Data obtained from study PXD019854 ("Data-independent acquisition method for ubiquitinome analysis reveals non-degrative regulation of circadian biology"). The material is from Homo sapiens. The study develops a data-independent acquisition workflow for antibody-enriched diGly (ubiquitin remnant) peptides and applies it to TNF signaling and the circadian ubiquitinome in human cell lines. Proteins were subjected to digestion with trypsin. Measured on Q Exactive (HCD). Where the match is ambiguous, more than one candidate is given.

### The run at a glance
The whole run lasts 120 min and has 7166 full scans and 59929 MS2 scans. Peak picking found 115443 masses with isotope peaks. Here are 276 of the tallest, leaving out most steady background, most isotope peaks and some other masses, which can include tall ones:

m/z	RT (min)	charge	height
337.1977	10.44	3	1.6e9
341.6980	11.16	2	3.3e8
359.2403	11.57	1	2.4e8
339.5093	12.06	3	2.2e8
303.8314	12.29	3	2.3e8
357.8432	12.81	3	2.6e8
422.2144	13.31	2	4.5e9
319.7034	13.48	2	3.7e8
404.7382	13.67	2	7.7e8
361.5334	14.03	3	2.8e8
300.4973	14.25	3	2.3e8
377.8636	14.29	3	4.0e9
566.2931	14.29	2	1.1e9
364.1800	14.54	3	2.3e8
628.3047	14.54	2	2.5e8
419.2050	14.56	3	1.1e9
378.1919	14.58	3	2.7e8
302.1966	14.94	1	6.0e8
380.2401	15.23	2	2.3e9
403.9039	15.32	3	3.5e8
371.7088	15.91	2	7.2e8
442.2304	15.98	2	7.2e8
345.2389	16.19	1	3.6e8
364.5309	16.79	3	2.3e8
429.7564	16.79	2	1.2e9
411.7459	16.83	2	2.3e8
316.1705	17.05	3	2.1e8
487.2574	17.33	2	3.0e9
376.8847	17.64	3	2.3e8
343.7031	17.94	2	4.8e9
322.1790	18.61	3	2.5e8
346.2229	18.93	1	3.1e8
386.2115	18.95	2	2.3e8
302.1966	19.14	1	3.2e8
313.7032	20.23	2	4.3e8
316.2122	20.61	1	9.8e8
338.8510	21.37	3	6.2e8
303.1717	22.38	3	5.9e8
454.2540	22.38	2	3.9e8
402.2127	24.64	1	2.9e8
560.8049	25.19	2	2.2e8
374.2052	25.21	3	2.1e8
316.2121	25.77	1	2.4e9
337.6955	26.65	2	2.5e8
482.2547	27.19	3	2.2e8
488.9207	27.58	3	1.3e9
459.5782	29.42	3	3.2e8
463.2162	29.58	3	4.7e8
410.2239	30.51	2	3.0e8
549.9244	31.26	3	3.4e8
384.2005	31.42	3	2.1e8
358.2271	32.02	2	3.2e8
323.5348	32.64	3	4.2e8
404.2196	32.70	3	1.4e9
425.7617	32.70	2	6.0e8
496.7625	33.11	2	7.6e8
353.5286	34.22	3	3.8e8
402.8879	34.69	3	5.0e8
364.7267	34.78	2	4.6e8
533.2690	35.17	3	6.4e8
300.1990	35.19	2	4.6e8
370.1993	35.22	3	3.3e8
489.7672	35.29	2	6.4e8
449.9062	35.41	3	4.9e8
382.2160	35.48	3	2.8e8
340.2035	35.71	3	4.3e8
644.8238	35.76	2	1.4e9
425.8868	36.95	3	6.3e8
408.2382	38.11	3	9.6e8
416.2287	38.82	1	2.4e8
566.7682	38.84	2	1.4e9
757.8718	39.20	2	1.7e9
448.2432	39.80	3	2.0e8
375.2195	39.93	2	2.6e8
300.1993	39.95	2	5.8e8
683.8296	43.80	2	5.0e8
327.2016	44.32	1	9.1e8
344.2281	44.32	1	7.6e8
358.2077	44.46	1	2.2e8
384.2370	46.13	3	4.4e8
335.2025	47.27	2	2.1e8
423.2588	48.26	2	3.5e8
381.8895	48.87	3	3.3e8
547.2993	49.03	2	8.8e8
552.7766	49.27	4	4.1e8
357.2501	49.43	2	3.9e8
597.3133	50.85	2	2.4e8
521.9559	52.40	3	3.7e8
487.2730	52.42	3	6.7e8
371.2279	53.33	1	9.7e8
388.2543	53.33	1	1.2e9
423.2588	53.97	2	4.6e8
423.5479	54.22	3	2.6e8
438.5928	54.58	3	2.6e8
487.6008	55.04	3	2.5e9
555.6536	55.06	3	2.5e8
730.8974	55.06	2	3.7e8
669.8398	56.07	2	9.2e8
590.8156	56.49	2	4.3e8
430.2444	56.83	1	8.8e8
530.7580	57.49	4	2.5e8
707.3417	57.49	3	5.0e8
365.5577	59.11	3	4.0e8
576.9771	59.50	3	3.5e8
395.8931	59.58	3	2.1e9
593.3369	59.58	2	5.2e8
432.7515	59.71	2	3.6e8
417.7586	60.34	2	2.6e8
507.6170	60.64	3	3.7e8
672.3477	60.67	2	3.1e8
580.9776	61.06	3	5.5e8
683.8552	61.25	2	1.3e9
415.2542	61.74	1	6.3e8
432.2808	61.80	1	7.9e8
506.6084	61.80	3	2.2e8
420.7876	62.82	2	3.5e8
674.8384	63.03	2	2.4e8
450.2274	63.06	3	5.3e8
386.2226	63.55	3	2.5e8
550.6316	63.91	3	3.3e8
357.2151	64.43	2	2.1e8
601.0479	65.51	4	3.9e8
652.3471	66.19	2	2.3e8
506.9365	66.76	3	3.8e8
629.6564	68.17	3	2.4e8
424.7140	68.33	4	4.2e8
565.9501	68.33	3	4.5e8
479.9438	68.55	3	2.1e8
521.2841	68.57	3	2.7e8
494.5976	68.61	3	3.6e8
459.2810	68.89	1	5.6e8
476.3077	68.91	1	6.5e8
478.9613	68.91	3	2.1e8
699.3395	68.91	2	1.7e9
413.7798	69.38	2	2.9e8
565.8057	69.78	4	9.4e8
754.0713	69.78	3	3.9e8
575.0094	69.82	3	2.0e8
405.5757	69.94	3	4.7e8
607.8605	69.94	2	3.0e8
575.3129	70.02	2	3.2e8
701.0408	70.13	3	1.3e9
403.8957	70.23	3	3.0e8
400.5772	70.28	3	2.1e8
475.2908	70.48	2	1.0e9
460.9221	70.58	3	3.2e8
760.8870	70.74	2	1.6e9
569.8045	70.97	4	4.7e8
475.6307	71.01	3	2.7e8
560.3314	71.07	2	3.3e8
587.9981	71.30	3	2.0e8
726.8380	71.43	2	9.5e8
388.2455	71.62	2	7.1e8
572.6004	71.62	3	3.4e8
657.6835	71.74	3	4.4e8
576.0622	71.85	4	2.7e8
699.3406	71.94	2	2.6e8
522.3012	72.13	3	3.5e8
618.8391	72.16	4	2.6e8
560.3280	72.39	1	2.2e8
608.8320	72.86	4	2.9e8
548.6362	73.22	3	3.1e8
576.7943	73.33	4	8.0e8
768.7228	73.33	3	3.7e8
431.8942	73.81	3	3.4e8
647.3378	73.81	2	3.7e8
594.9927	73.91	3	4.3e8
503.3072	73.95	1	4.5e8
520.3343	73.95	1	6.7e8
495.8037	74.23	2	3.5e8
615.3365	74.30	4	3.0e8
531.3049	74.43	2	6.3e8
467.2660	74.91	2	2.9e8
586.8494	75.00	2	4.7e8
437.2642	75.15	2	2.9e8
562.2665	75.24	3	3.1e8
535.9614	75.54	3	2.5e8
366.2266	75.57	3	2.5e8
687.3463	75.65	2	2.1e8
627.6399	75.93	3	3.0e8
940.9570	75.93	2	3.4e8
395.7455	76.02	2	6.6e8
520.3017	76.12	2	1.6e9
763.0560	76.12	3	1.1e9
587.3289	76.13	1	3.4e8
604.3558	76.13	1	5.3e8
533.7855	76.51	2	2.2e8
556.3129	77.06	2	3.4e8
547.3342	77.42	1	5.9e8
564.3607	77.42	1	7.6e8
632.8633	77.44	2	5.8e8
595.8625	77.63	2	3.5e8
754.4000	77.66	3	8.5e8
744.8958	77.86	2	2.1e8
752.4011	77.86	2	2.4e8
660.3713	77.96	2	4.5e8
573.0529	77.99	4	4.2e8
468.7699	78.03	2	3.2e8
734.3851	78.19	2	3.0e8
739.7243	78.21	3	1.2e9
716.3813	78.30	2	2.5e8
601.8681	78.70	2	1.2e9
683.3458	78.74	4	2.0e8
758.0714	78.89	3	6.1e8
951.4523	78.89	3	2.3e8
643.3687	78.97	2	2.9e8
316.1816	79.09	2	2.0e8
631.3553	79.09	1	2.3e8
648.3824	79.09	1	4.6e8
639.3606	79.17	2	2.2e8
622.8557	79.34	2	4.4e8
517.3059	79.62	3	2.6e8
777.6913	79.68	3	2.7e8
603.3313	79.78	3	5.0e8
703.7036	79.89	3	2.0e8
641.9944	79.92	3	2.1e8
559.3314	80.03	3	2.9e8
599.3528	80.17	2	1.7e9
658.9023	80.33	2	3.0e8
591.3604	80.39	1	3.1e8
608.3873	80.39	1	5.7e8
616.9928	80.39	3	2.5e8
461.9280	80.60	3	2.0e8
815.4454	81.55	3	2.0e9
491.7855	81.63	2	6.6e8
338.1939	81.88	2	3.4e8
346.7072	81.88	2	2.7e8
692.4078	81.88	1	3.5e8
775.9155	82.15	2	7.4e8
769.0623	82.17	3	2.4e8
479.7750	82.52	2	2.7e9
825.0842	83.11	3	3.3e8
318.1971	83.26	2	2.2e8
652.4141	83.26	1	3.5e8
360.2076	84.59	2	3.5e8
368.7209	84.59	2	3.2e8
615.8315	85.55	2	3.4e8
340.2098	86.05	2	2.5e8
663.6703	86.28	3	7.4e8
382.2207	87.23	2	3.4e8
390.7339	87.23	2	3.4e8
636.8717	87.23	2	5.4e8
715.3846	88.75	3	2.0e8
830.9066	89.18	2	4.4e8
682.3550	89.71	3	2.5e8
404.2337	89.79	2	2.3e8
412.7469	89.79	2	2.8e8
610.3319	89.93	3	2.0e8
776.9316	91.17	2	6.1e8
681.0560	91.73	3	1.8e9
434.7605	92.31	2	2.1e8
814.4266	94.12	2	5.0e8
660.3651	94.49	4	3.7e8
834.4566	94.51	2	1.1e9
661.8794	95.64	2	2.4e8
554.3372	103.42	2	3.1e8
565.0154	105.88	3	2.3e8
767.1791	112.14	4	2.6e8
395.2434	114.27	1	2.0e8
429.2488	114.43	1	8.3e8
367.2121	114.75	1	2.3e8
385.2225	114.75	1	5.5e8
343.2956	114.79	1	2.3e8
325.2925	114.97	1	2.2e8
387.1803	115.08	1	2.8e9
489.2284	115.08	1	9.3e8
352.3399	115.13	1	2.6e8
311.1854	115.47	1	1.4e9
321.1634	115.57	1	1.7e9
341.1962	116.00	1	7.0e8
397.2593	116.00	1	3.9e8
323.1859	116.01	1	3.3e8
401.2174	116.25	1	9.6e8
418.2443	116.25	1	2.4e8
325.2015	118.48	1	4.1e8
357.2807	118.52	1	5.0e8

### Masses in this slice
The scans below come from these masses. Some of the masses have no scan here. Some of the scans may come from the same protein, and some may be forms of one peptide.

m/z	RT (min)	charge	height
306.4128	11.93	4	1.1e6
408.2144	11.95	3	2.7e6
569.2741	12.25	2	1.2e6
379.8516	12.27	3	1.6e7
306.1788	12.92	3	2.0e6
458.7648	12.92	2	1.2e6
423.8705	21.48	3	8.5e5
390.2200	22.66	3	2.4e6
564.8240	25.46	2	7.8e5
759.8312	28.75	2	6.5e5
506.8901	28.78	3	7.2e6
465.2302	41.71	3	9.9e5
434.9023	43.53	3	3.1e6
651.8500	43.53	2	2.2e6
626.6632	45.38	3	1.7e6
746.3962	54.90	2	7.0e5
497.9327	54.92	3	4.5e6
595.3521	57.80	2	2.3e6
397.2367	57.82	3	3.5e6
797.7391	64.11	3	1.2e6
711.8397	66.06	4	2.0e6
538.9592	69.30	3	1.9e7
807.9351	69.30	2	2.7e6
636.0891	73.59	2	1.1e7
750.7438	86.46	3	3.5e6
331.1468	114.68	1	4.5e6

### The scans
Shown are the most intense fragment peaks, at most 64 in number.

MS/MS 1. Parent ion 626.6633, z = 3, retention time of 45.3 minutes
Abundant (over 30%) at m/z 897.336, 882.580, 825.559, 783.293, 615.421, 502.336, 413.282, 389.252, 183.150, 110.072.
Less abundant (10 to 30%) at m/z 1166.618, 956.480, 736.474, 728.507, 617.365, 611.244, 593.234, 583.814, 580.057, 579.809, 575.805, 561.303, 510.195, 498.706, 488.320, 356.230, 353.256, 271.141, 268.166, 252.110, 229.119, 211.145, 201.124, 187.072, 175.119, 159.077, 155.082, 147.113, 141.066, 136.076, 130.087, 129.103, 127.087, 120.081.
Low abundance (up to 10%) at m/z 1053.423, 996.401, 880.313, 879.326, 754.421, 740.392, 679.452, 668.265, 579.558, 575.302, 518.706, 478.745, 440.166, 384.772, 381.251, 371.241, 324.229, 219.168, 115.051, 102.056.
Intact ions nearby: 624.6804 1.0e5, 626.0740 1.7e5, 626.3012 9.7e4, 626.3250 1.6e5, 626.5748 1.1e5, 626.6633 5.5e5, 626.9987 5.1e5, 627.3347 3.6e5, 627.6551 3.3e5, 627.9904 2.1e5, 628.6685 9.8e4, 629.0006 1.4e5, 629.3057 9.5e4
Fragment assignments:
ion	m/z
imm(H)	110.07
y2	389.25
b8	897.34
y3	502.34
y7	882.58
y6	825.56
int(PL-CO)	183.15
y4	615.42
y6++	413.28
b7	783.29
int(GP)	155.08
int(GPL)	268.17
int(TG-H2O)	141.07
int(PL)	211.15
b2	252.11
b4	510.20
y1	147.11
int(NVG)	271.14
y5	728.51
int(TG)	159.08
y1-H2O	129.10
y1-NH3	130.09
b5	611.24
b9++	498.71
int(GP-CO)	127.09
int(IK(+114.04))	356.23
b5-H2O	593.23
b10	1053.42
int(GPLI)	381.25
b9	996.40
int(PLIIK(+114.04))	679.45
b8-H2O	879.33
y2-H2O	371.24
int(PLI)	324.23
imm(E)	102.06
b10-NH3++	518.71
b6	668.27
b8-NH3	880.31
b8-H2O++	440.17
Sequence: HNEETGDNVGPLIIK(+114.04)K (confidence 99%)

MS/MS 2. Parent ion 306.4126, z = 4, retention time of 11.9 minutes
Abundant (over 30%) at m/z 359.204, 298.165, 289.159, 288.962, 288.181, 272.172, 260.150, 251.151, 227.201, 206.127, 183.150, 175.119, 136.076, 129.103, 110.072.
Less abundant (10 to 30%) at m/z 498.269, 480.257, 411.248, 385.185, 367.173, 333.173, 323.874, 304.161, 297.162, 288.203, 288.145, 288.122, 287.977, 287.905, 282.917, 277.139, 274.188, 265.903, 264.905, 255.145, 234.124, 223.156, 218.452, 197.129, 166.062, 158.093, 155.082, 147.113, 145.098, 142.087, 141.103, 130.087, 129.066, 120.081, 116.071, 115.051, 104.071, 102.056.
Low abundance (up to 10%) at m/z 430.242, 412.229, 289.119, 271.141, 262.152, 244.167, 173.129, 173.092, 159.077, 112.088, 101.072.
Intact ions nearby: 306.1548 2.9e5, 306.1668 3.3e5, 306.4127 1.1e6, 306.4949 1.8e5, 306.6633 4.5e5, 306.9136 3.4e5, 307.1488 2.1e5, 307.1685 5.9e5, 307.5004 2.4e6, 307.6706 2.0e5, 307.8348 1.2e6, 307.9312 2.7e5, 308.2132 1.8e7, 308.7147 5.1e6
Fragment assignments:
ion	m/z
y2	272.17
y1	175.12
imm(H)	110.07
b2	251.15
y3	359.20
y2-NH3	255.15
y1-NH3	158.09
a2	223.16
y4-H2O	412.23
imm(R-NH3)	112.09
y4	430.24
Sequence: LHGGK(+114.04)DAASPR (confidence 99%)

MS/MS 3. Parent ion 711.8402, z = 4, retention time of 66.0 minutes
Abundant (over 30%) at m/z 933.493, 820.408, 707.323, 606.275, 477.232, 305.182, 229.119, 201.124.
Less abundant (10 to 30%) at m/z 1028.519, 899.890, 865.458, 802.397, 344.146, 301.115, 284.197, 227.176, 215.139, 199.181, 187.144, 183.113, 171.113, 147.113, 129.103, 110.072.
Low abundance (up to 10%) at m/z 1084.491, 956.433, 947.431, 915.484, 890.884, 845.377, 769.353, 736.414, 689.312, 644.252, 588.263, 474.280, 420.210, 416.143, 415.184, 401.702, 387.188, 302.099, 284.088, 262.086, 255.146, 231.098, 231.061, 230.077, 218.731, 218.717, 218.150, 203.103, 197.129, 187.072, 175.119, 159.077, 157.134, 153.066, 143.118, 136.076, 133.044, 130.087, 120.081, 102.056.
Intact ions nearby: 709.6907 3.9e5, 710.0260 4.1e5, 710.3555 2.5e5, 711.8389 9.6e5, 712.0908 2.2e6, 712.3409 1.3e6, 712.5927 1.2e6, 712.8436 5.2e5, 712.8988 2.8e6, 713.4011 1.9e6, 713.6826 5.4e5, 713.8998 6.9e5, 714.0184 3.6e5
Fragment assignments:
ion	m/z
y7	707.32
y8	820.41
y5	477.23
y6	606.28
b2	229.12
a2	201.12
y9	933.49
y3	305.18
b3	344.15
int(LI-CO)	199.18
int(TL-CO)	187.14
int(TL)	215.14
int(LI)	227.18
y1-H2O	129.10
y1	147.11
imm(H)	110.07
y8-H2O	802.40
int(DAN)	301.12
b16++	899.89
b16-H2O++	890.88
int(DDAN)	416.14
b17++	956.43
b6	644.25
int(DDA)	302.10
int(TE)	231.10
y1-NH3	130.09
b14++	769.35
imm(E)	102.06
int(TL-H2O)	197.13
y2	218.15
b4	415.18
y4	420.21
imm(C(cam))	133.04
b17-H2O++	947.43
y7-H2O	689.31
y8-H2O++	401.70
y6-H2O	588.26
y9-H2O	915.48
int(DD)	231.06
int(SA)	159.08
int(DA)	187.07
int(ND)	230.08
int(C(+57.02)T)	262.09
int(TE-CO)	203.10
a4	387.19
Sequence: LDDANDAGGK(+114.04)HSLEC(+57.02)TLILTEGDSAK (confidence 99%)

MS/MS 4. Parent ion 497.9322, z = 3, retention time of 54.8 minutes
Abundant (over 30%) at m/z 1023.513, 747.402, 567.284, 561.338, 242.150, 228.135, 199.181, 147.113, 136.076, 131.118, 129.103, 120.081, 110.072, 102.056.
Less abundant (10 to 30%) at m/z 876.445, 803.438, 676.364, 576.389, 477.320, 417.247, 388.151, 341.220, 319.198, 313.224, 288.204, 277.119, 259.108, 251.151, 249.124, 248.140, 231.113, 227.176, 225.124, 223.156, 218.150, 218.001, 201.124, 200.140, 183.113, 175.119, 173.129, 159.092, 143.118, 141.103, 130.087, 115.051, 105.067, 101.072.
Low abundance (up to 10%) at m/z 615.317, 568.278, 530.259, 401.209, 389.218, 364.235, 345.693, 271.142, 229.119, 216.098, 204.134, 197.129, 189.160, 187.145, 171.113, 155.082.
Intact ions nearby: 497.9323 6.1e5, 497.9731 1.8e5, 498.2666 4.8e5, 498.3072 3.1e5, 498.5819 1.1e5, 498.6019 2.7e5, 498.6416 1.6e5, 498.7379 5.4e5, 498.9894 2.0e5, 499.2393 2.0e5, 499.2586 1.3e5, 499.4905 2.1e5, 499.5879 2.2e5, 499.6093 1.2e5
Fragment assignments:
ion	m/z
imm(F)	120.08
b3	228.14
y6	747.40
y1	147.11
y1-H2O	129.10
y9-H2O++	567.28
y8	1023.51
y4	561.34
imm(E)	102.06
b2	115.05
y1-NH3	130.09
y5	676.36
y3	319.20
y7	876.45
a3	200.14
y2-NH3	201.12
imm(Q)	101.07
y2	218.15
a4	313.22
b4	341.22
int(ADK(+114.04)T)	530.26
int(LQF)	389.22
Sequence: GGLLQFEADK(+114.04)TAK (confidence 99%)

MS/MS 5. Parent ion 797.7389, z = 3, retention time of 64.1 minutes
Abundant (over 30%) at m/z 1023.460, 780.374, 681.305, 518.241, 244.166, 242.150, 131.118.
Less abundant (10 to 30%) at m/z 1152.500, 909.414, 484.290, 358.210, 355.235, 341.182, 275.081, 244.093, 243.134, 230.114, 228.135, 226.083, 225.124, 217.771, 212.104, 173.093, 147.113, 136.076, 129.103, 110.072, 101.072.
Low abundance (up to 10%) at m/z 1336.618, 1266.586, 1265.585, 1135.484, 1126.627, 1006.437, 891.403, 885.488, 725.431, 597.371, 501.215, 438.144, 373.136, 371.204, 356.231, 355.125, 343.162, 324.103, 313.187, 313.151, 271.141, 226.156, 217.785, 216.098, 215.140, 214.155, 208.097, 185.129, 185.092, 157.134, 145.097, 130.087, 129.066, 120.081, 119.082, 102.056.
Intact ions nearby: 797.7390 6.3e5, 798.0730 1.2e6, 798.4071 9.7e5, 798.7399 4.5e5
Fragment assignments:
ion	m/z
b2	242.15
y5	681.31
y2	244.17
y6	780.37
y4	518.24
y8	1023.46
y3	358.21
b2-NH3	225.12
y9	1152.50
imm(Q)	101.07
int(EN)	244.09
int(QT)	230.11
b3	355.24
y7	909.41
imm(Y)	136.08
y1-H2O	129.10
int(EN-H2O)	226.08
y3-NH3	341.18
int(TA)	173.09
y1	147.11
int(QLK(+114.04))	484.29
int(NP)	212.10
int(LE)	243.13
int(C(+57.02)N)	275.08
y9-NH3	1135.48
int(YC(+57.02))	324.10
int(LE-CO)	215.14
y2-H2O	226.16
int(NEV)	343.16
y4-NH3	501.22
b5	725.43
imm(E)	102.06
b9	1126.63
int(AL)	185.13
b4	597.37
int(YC(+57.02)N)	438.14
int(LK(+114.04))	356.23
y10 isotope	1266.59
int(AL-CO)	157.13
int(TA-CO)	145.10
a2	214.16
int(EN-CO)	216.10
y10	1265.59
int(ENE)	373.14
y11	1336.62
y7-H2O	891.40
y1-NH3	130.09
y8-NH3	1006.44
int(K(+114.04)Q)	371.20
int(ENE-H2O)	355.13
Sequence: LQLK(+114.04)QTQTALENEVYC(+57.02)NPK (confidence 99%)

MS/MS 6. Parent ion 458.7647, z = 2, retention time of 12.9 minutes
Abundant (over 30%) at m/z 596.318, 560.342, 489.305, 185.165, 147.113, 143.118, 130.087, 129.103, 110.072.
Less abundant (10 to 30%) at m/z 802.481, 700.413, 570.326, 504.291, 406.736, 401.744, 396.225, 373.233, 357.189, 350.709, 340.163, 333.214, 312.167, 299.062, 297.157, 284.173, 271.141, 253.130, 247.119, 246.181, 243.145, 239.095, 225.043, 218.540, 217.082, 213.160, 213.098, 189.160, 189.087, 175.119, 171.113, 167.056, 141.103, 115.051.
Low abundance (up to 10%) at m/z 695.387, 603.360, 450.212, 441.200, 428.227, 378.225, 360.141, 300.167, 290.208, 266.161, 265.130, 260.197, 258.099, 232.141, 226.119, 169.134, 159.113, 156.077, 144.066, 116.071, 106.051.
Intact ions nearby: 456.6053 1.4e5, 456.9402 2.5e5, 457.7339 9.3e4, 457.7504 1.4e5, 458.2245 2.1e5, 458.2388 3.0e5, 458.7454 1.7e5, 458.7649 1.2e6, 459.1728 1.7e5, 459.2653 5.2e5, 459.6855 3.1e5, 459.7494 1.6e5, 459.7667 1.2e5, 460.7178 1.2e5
Fragment assignments:
ion	m/z
y6	560.34
y1-H2O	129.10
y1	147.11
y5	489.31
y1-NH3	130.09
b2	357.19
y3	333.21
y7++	401.74
y2	246.18
b2-NH3	340.16
y7	802.48
b3	428.23
Sequence: NK(+114.04)AGVSVK (confidence 99%)

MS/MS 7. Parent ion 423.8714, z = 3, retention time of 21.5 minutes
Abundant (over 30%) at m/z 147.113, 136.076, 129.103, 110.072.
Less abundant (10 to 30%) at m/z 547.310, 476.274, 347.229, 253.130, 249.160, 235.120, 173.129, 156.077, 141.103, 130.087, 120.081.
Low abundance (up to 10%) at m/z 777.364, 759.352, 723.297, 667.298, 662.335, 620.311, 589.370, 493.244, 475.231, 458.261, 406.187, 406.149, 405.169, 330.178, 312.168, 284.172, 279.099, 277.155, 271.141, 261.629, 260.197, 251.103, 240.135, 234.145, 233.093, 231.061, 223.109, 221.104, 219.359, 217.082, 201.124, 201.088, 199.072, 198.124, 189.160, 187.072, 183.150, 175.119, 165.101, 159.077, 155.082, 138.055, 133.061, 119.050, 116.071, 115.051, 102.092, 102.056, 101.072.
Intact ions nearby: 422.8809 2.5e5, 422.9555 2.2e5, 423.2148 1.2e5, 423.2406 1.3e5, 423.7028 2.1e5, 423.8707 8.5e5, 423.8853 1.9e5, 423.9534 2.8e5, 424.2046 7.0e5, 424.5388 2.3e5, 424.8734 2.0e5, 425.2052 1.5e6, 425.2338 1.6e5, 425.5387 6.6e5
Fragment assignments:
ion	m/z
imm(Y)	136.08
y1-H2O	129.10
y1	147.11
int(SL-CO)	173.13
y1-NH3	130.09
y3	347.23
y4	476.27
y5	547.31
b2	330.18
y7	777.36
y4-H2O	458.26
imm(E)	102.06
y2	260.20
y6	662.34
b2-H2O	312.17
b3	493.24
int(YD)	279.10
int(SY-CO)	223.11
int(DD)	231.06
int(DA-CO)	159.08
int(SL)	201.12
b5	723.30
int(SY)	251.10
int(DA)	187.07
int(SY-H2O)	233.09
y7-H2O	759.35
int(ES-H2O)	199.07
int(AE)	201.09
int(ES)	217.08
b3-H2O	475.23
Sequence: K(+114.04)SYDDAESLK (confidence 99%)

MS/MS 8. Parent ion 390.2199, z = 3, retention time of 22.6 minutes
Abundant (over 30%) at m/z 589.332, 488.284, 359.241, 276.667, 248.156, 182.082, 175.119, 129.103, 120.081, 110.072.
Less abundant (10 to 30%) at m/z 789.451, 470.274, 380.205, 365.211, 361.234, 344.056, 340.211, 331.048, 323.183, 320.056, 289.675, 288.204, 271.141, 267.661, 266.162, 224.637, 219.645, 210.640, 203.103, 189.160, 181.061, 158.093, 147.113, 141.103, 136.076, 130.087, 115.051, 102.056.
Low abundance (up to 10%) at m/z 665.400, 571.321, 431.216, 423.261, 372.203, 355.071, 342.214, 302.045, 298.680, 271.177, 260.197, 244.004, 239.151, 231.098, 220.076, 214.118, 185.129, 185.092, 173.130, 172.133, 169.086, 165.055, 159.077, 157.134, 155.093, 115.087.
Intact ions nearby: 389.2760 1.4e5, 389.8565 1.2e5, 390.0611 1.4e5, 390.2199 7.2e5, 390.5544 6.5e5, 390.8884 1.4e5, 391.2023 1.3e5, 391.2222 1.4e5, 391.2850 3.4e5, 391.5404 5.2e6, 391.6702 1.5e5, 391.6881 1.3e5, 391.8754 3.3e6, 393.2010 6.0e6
Fragment assignments:
ion	m/z
imm(H)	110.07
y3	359.24
y4	488.28
y1	175.12
y5	589.33
y2	288.20
y4-H2O	470.27
y7	789.45
imm(E)	102.06
b2	380.21
y1-NH3	158.09
y2-NH3	271.18
y3-NH3	342.21
y5-H2O	571.32
int(SITE)	431.22
Sequence: HK(+114.04)SITEALR (confidence 99%)

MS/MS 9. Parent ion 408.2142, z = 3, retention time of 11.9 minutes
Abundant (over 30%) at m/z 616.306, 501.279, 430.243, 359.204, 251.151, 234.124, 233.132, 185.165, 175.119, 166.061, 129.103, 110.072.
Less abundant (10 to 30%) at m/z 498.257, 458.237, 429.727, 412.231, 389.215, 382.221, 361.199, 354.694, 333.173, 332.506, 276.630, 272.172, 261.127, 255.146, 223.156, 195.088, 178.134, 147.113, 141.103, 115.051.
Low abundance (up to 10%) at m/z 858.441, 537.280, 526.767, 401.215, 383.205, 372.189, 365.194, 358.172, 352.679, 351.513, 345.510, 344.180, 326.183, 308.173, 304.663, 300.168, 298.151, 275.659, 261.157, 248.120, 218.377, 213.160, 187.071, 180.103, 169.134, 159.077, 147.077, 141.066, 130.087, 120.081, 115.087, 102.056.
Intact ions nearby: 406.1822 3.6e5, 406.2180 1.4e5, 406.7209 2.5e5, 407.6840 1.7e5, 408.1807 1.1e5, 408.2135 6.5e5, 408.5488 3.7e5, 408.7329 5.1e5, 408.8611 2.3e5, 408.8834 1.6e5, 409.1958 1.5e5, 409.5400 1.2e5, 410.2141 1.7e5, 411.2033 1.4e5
Same neutral mass as scan 2, at another charge and at about the same time. Shared peaks include that scan's b2, y1, y2, y3 and y4.
Fragment assignments:
ion	m/z
y4	430.24
b2	251.15
y3	359.20
y5	501.28
imm(H)	110.07
y6	616.31
y1	175.12
y2	272.17
y2-NH3	255.15
int(GG)	115.05
a2	223.16
y8++	458.24
y7++	429.73
int(HG)	195.09
y4-H2O	412.23
y7	858.44
int(AS)	159.08
int(DA)	187.07
int(AS-H2O)	141.07
int(GK(+114.04))	300.17
b3	308.17
b4	365.19
int(K(+114.04)D)	358.17
b6-H2O++	352.68
y3++	180.10
Sequence: LHGGK(+114.04)DAASPR (confidence 99%)

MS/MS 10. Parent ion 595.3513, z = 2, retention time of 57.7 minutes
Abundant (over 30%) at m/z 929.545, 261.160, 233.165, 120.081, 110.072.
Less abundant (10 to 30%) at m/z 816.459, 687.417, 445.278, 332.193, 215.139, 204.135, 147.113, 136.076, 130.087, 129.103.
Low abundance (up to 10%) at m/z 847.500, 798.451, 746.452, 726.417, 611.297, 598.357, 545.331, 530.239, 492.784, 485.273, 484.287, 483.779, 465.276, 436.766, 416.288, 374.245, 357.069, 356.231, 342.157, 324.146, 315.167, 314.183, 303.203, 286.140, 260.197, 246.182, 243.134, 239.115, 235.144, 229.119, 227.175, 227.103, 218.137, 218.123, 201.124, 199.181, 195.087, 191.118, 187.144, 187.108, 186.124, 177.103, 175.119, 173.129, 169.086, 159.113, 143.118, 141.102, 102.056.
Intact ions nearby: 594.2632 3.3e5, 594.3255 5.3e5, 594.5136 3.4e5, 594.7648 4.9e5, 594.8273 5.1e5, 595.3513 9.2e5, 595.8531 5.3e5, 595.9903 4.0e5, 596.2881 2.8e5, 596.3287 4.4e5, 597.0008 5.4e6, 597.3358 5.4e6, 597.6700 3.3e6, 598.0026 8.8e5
Fragment assignments:
ion	m/z
a2	233.17
imm(F)	120.08
y7	929.55
b2	261.16
y2	204.14
y1-H2O	129.10
y1	147.11
y6	816.46
y5	687.42
y4	445.28
y1-NH3	130.09
y3	332.19
int(LE-CO)	215.14
b4-H2O	485.27
y3-NH3	315.17
y7++	465.28
int(IL-CO)	199.18
y3-H2O	314.18
int(LE)	243.13
int(K(+114.04)IQ)	484.29
b3-H2O	356.23
imm(E)	102.06
y2-H2O	186.12
int(ILEK(+114.04))	598.36
y2-NH3	187.11
y6-H2O	798.45
int(IL)	227.18
b3	374.25
Sequence: FILEK(+114.04)IQGK (confidence 99%)

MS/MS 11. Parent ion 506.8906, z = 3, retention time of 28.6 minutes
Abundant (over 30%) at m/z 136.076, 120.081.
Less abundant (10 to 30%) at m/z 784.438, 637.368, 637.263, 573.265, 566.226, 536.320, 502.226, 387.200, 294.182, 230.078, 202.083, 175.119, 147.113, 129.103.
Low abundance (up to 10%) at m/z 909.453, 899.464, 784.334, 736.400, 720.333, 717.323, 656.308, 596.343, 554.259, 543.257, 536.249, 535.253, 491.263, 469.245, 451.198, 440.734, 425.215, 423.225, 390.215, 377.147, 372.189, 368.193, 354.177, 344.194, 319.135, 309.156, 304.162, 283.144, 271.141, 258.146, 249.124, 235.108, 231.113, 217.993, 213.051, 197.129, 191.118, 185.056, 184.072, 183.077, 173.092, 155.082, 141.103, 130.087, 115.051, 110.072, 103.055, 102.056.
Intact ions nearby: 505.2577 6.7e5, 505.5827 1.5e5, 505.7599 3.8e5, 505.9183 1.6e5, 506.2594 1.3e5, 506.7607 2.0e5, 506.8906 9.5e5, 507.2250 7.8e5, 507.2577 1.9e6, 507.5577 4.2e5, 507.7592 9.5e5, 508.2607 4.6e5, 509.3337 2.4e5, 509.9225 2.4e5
Fragment assignments:
ion	m/z
imm(F)	120.08
imm(Y)	136.08
y5	637.26
y5-CH4SO	573.27
y4	566.23
y4-CH4SO	502.23
y1	175.12
y3-CH4SO	387.20
y3	451.20
b4-H2O	554.26
y6-CH4SO	720.33
a1	102.06
b5-H2O	717.32
b3-H2O	425.22
y6	784.33
int(K(+114.04)EY)	535.25
y2	304.16
a2	173.09
int(K(+114.04)E-CO)	344.19
y5++	319.14
int(K(+114.04)E-H2O)	354.18
b2-H2O	183.08
int(K(+114.04)E)	372.19
Sequence: EAK(+114.04)EYFADM(+15.99)ER (confidence 99%)

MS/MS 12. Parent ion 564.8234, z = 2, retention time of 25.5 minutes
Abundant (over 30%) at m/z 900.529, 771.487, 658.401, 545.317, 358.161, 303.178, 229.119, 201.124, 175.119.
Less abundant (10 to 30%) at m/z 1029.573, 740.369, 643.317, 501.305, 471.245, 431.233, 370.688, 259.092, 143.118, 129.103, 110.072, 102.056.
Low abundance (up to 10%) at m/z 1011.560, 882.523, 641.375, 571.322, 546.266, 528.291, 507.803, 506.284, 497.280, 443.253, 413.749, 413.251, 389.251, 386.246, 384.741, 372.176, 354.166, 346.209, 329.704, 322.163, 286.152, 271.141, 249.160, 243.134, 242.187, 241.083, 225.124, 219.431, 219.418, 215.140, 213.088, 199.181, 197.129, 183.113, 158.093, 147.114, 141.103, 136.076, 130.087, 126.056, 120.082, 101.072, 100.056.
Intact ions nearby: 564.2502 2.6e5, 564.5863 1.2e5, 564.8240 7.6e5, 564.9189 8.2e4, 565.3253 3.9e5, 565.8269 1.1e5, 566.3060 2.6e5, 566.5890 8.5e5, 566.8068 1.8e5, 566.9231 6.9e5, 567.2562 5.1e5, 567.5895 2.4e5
Fragment assignments:
ion	m/z
b2	229.12
a2	201.12
y3	545.32
y6	900.53
y4	658.40
y5	771.49
b3	358.16
y1	175.12
y2	303.18
b4	471.25
y7	1029.57
imm(E)	102.06
int(EE)	259.09
int(EEL)	372.18
int(EL)	243.13
int(EL-CO)	215.14
y6-H2O	882.52
y5++	386.25
y3-NH3	528.29
y4++	329.70
int(EL-H2O)	225.12
int(EE-H2O)	241.08
y7-H2O	1011.56
int(EEL-H2O)	354.17
a4	443.25
y2-NH3	286.15
y1-NH3	158.09
y7-H2O++	506.28
y4-NH3	641.38
imm(Q)	101.07
Sequence: VEELIK(+114.04)QR (confidence 98%)

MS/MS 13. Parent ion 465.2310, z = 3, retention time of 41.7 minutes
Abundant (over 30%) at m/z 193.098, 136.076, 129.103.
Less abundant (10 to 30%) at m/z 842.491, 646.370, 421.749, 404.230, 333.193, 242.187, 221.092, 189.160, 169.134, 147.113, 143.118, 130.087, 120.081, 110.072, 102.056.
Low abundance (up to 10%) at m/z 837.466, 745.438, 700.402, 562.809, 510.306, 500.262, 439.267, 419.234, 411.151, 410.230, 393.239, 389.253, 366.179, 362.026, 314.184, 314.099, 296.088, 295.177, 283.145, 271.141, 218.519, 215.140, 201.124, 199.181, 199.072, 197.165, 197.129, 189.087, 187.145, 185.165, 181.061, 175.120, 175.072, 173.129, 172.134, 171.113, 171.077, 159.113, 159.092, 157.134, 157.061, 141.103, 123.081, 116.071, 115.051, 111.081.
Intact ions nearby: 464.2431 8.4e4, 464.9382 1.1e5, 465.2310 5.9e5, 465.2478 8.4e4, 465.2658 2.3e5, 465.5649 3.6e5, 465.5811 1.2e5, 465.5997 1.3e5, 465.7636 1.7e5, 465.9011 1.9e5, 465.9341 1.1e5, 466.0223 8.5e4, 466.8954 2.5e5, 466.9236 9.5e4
Fragment assignments:
ion	m/z
a2	193.10
imm(Y)	136.08
y1-H2O	129.10
y1	147.11
y6++	421.75
y4	646.37
y1-NH3	130.09
b2	221.09
y2	333.19
y3	404.23
int(PV-CO)	169.13
y6	842.49
imm(E)	102.06
y5	745.44
int(K(+114.04)AW)	500.26
int(PVK(+114.04))	439.27
int(PV)	197.13
int(K(+114.04)A)	314.18
int(PVK(+114.04)A)	510.31
imm(W)	159.09
Sequence: GYESDPVK(+114.04)AWK (confidence 99%)

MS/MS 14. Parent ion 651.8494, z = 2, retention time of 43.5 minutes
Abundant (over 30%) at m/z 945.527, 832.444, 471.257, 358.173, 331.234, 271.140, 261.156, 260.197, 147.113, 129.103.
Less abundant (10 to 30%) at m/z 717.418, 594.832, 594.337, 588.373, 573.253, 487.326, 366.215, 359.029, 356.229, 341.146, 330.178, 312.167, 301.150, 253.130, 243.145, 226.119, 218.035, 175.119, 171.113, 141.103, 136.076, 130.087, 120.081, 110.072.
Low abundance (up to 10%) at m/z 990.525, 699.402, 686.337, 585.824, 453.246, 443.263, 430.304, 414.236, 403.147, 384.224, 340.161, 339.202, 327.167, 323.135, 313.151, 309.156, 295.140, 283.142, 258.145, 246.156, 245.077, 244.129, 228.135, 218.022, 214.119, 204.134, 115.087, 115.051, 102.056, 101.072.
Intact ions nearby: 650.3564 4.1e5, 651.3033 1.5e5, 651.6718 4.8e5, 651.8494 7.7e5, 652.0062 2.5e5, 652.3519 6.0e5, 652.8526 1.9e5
Fragment assignments:
ion	m/z
y9	945.53
y8	832.44
y1	147.11
y3	331.23
y1-H2O	129.10
y2	260.20
b3	471.26
b2	358.17
y6	588.37
y7	717.42
y1-NH3	130.09
y5	487.33
a2	330.18
int(K(+114.04)L)	356.23
b2-NH3	341.15
int(VA)	171.11
y10++	594.34
imm(E)	102.06
y10-NH3++	585.82
b2-H2O	340.16
b3-H2O	453.25
int(GVA)	228.14
int(DE)	245.08
int(TGV)	258.15
y7-H2O	699.40
int(DETG)	403.15
a3	443.26
y4	430.30
Sequence: DK(+114.04)LDETGVALK (confidence 99%)

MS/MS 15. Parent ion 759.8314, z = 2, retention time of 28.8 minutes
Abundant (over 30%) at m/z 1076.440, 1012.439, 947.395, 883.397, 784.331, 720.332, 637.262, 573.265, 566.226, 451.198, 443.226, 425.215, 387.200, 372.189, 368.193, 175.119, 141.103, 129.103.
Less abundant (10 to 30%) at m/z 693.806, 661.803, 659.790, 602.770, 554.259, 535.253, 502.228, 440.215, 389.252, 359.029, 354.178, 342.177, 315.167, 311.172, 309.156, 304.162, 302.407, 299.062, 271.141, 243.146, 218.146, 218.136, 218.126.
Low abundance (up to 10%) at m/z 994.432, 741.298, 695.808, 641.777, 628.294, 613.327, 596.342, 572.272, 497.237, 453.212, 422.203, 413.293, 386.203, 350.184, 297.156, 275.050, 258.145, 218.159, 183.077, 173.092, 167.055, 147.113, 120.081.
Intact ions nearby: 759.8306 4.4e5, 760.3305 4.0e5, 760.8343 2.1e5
The same neutral mass as scan 11, at another charge and at about the same time. The peaks in common include that scan's y1, y2, y3, y4, y5 and y6.
Fragment assignments:
ion	m/z
y7-CH4SO	883.40
y7	947.40
y6	784.33
y6-CH4SO	720.33
b3	443.23
y5	637.26
y8-CH4SO	1012.44
y8	1076.44
b3-H2O	425.22
y5-CH4SO	573.27
y3-CH4SO	387.20
y1	175.12
y3	451.20
y4	566.23
int(K(+114.04)E)	372.19
b4-H2O	554.26
int(K(+114.04)E-H2O)	354.18
y4-CH4SO	502.23
y2	304.16
int(K(+114.04)EY)	535.25
y9++	659.79
b2-H2O	183.08
a2	173.09
b4	572.27
imm(F)	120.08
Sequence: EAK(+114.04)EYFADM(+15.99)ER (confidence 99%)

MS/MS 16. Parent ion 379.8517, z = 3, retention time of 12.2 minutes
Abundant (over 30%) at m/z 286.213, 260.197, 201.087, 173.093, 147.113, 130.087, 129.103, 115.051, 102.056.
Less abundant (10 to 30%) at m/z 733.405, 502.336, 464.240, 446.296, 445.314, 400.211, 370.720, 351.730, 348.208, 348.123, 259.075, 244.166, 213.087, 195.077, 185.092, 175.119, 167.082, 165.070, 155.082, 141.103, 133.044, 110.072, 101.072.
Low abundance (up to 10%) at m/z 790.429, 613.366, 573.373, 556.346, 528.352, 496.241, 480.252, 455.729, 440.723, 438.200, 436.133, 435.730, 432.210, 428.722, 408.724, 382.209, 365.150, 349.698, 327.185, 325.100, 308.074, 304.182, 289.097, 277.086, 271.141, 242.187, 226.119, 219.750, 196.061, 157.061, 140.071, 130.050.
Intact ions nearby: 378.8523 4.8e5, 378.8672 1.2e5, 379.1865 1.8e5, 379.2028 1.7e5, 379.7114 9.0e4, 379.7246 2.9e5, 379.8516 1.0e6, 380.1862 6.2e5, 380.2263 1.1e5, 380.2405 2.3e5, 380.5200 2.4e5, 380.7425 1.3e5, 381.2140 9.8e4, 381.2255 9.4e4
Fragment assignments:
ion	m/z
y1	147.11
y1-H2O	129.10
a2	173.09
y1-NH3	130.09
y2	260.20
b2	201.09
imm(E)	102.06
y3	502.34
imm(C(cam))	133.04
b3	348.12
imm(Q)	101.07
y2-H2O	242.19
int(M(+15.99)C(+57.02)Q)	436.13
y5	790.43
y4-NH3	613.37
Sequence: AEM(+15.99)C(+57.02)QK(+114.04)LK (confidence 99%)

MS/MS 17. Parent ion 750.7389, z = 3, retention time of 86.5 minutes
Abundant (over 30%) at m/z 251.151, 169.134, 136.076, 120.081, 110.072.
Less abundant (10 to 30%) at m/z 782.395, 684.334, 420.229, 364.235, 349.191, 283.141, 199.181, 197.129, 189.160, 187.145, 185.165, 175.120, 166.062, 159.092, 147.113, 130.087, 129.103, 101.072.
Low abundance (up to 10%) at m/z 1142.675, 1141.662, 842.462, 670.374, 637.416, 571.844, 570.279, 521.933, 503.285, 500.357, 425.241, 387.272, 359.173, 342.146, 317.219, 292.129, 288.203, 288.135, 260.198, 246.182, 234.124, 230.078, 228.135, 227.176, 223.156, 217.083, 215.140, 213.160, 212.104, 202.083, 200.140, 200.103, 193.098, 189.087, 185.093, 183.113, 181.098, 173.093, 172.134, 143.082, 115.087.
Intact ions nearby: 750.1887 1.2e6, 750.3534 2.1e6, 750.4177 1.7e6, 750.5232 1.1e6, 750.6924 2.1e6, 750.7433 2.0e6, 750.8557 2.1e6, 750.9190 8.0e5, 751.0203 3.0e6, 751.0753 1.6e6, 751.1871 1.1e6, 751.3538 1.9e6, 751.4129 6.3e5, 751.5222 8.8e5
Fragment assignments: none
Sequence: unassigned

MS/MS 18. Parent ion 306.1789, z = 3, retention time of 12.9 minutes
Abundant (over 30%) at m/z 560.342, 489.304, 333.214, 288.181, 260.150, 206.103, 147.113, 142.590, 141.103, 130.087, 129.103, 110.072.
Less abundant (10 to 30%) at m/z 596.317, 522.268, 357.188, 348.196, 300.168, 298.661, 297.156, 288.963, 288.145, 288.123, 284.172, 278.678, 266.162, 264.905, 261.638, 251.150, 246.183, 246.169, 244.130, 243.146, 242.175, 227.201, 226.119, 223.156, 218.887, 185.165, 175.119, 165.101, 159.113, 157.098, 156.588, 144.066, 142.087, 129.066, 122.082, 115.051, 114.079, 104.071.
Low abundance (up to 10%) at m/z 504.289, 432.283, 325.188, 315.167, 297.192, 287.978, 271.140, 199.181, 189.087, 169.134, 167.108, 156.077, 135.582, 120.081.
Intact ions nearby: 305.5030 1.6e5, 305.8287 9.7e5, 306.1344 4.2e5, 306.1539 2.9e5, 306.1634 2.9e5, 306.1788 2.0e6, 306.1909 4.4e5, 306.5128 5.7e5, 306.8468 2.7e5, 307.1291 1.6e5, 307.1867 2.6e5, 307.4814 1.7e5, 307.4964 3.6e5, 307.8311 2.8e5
Same neutral mass as scan 6, in a different charge state and at about the same time. Shared peaks include scan 6's b2, y1, y2, y3, y5 and y6.
Fragment assignments:
ion	m/z
y1	147.11
y1-H2O	129.10
y1-NH3	130.09
y3	333.21
y5	489.30
b3-NH3++	206.10
y6	560.34
b2	357.19
int(GVS-H2O)	226.12
y2	246.18
int(GVS)	244.13
y4	432.28
int(AGVS)	315.17
Sequence: NK(+114.04)AGVSVK (confidence 99%)

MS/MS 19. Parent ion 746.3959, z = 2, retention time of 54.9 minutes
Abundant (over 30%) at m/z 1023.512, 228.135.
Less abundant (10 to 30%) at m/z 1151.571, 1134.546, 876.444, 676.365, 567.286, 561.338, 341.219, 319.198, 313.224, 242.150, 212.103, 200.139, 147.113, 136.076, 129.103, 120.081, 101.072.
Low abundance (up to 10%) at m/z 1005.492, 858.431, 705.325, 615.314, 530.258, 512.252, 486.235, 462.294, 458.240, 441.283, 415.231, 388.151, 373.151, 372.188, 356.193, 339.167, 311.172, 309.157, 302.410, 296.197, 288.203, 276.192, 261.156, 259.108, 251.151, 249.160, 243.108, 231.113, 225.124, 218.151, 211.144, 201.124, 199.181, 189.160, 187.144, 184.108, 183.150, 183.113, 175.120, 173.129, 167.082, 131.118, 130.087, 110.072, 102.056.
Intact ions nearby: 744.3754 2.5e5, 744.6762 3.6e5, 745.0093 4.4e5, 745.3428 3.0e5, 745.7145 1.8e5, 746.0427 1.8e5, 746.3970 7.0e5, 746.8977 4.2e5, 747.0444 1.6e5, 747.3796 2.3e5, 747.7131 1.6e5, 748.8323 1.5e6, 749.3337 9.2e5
The same neutral mass as scan 4, at another charge and at about the same time. Shared peaks include scan 4's b4, y1, y2, y3, y4, y5, y7 and y8.
Fragment assignments:
ion	m/z
b3	228.14
y8	1023.51
a4	313.22
y7	876.44
int(LQ)	242.15
b4	341.22
y9-NH3	1134.55
y4	561.34
y1-H2O	129.10
y1	147.11
a3	200.14
y5	676.37
y9	1151.57
y9-H2O++	567.29
imm(F)	120.08
y3	319.20
imm(Q)	101.07
y1-NH3	130.09
y2	218.15
imm(E)	102.06
y2-NH3	201.12
y7-H2O	858.43
int(ADK(+114.04)T)	530.26
int(K(+114.04)TA)	415.23
Sequence: GGLLQFEADK(+114.04)TAK (confidence 99%)

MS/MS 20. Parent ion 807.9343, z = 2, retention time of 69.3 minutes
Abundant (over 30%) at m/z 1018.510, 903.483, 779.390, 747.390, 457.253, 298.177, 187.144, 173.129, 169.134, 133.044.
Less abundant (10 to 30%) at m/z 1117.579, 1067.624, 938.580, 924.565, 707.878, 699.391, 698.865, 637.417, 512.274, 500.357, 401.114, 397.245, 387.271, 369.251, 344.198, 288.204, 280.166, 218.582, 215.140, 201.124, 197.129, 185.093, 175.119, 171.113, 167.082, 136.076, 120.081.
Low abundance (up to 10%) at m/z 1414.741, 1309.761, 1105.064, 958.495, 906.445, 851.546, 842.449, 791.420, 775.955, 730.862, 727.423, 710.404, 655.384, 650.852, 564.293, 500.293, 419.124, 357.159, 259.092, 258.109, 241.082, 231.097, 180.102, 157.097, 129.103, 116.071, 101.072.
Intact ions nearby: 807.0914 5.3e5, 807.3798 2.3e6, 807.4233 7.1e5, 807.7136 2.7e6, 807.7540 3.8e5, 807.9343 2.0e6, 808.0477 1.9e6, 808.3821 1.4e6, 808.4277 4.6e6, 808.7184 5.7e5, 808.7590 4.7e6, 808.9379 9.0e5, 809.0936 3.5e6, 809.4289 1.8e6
Fragment assignments:
ion	m/z
y4	457.25
y8	1018.51
b3	298.18
a2	173.13
y7	903.48
y12++	707.88
b3-H2O	280.17
y1	175.12
y9	1117.58
y5	699.39
int(PSLVD)	512.27
y12-H2O++	698.87
imm(F)	120.08
b2	201.12
int(PSLV)	397.25
y12	1414.74
imm(Q)	101.07
Sequence: SIPSLVDGFK(+114.04)PGQR (confidence 99%)

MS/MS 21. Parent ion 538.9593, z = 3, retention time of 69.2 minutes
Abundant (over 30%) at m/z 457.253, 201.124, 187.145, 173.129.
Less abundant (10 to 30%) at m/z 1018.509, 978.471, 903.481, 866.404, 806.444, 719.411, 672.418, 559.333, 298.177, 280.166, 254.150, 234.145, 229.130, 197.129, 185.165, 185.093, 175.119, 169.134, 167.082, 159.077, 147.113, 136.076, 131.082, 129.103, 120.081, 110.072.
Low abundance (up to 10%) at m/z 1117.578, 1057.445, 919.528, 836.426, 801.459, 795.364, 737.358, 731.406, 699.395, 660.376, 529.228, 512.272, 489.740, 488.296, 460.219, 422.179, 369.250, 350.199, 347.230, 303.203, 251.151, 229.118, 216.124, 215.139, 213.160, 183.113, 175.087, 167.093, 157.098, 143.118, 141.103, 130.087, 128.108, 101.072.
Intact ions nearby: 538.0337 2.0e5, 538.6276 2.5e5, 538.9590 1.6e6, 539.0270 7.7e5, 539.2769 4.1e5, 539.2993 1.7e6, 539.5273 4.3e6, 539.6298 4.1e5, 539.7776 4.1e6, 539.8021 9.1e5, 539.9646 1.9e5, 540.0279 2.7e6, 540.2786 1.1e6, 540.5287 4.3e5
Same neutral mass as scan 20, at another charge and at about the same time. Recurring here: scan 20's b2, b3, y1, y4, y5, y7, y8 and y9.
Fragment assignments:
ion	m/z
a2	173.13
y4	457.25
b2	201.12
int(LV-CO)	185.17
y1	175.12
imm(F)	120.08
y4++	229.13
y8	1018.51
b3	298.18
b3-H2O	280.17
y7	903.48
int(PS)	185.09
int(PS-H2O)	167.08
y5	699.40
int(PS-CO)	157.10
int(LV)	213.16
b2-H2O	183.11
int(PSLVD)	512.27
y9	1117.58
imm(Q)	101.07
y5++	350.20
Sequence: SIPSLVDGFK(+114.04)PGQR (confidence 99%)

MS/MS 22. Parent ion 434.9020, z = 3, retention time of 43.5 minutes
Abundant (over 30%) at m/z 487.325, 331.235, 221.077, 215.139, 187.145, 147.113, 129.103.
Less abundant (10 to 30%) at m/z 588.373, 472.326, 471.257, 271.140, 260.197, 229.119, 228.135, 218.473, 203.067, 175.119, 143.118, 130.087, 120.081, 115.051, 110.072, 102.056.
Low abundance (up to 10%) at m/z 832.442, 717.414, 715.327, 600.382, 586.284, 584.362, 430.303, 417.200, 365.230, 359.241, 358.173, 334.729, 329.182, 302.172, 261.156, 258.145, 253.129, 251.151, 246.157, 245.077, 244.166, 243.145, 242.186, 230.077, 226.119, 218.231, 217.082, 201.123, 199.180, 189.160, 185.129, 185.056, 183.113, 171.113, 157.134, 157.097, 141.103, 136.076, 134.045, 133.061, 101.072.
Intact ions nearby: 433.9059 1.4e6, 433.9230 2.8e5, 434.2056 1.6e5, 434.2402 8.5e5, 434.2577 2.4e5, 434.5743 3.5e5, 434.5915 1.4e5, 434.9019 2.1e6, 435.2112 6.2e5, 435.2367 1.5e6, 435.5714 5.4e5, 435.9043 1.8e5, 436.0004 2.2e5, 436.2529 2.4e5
The same neutral mass as scan 14, in a different charge state and at about the same time. Recurring here: scan 14's y1, y2, y3, y4, y5, y6, y7 and y8.
Fragment assignments:
ion	m/z
y1-H2O	129.10
y1	147.11
y5	487.33
y3	331.24
int(GVA)	228.14
y2	260.20
y1-NH3	130.09
y6	588.37
imm(E)	102.06
b3	471.26
y4	430.30
b2	358.17
y5++	244.17
int(TGV)	258.15
y8	832.44
b5	715.33
int(TGVA)	329.18
b4	586.28
y2-H2O	242.19
y7	717.41
Sequence: DK(+114.04)LDETGVALK (confidence 99%)

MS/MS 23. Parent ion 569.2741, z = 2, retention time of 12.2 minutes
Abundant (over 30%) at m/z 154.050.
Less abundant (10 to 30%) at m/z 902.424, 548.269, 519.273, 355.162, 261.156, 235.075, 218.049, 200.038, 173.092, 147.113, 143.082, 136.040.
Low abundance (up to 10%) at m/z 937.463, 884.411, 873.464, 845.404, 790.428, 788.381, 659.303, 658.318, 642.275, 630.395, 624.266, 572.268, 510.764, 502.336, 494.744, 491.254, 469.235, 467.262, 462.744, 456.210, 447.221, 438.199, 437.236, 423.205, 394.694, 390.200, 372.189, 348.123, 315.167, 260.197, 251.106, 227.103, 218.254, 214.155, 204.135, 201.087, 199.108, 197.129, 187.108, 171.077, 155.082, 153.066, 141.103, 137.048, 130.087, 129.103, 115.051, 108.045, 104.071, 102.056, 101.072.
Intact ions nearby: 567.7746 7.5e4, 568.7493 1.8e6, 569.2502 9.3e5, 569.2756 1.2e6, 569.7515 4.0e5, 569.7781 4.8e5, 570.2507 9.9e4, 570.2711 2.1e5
The same neutral mass as scan 16, in a different charge state and at about the same time. Shared peaks include that scan's b2, b3, y1, y2, y3 and y5.
Fragment assignments:
ion	m/z
a2	173.09
y1	147.11
b2	201.09
y5	790.43
y1-H2O	129.10
y1-NH3	130.09
y2	260.20
y6++	469.24
y3	502.34
y6-CH4SO++	437.24
y6-CH4SO	873.46
y6	937.46
y4	630.40
imm(Q)	101.07
imm(E)	102.06
b3	348.12
Sequence: AEM(+15.99)C(+57.02)QK(+114.04)LK (confidence 90%)

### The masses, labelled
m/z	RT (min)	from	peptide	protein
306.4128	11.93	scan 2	LHGGK(+114.04)DAASPR	TOP2B
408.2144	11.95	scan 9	LHGGK(+114.04)DAASPR	TOP2B
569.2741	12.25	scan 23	AEM(+15.99)C(+57.02)QK(+114.04)LK	OFD1
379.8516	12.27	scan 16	AEM(+15.99)C(+57.02)QK(+114.04)LK	OFD1
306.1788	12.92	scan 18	NK(+114.04)AGVSVK	TOP2B
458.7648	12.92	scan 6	NK(+114.04)AGVSVK	TOP2B
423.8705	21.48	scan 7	K(+114.04)SYDDAESLK	TOP2B
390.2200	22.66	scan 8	HK(+114.04)SITEALR	OFD1
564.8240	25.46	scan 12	VEELIK(+114.04)QR	TOP2B
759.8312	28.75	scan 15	EAK(+114.04)EYFADM(+15.99)ER	TOP2B
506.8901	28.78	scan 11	EAK(+114.04)EYFADM(+15.99)ER	TOP2B
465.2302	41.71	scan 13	GYESDPVK(+114.04)AWK	TOP2B
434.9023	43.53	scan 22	DK(+114.04)LDETGVALK	TOP2B
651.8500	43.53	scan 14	DK(+114.04)LDETGVALK	TOP2B
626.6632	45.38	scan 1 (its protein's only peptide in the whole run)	HNEETGDNVGPLIIK(+114.04)K	CISD1 (rests on one peptide)
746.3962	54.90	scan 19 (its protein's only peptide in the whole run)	GGLLQFEADK(+114.04)TAK	EDA2R (rests on one peptide)
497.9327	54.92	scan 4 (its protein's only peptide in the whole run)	GGLLQFEADK(+114.04)TAK	EDA2R (rests on one peptide)
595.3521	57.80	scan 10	FILEK(+114.04)IQGK	TOP2B
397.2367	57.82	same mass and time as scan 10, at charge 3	FILEK(+114.04)IQGK	TOP2B
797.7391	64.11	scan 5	LQLK(+114.04)QTQTALENEVYC(+57.02)NPK	OFD1
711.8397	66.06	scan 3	LDDANDAGGK(+114.04)HSLEC(+57.02)TLILTEGDSAK	TOP2B
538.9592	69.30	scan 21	SIPSLVDGFK(+114.04)PGQR	TOP2B
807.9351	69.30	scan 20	SIPSLVDGFK(+114.04)PGQR	TOP2B
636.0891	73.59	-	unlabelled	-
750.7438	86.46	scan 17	unlabelled	-
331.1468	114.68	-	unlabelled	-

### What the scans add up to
- Scans 2, 3, 6, 7, 9, 10, 11, 12, 13, 14, 15, 18, 20, 21 and 22: 10 peptides of DNA topoisomerase 2-beta (TOP2B, Q02880). These scans cover residues 298-308, 366-373, 462-487, 541-550, 644-654, 735-748, 815-825, 1075-1083, 1102-1112 and 1159-1166 of its 1626 residues.
- Scans 5, 8, 16 and 23: 3 peptides of Centriole and centriolar satellite protein OFD1 (OFD1, O75665). These scans cover residues 213-220, 321-329 and 544-562 of its 1012 residues.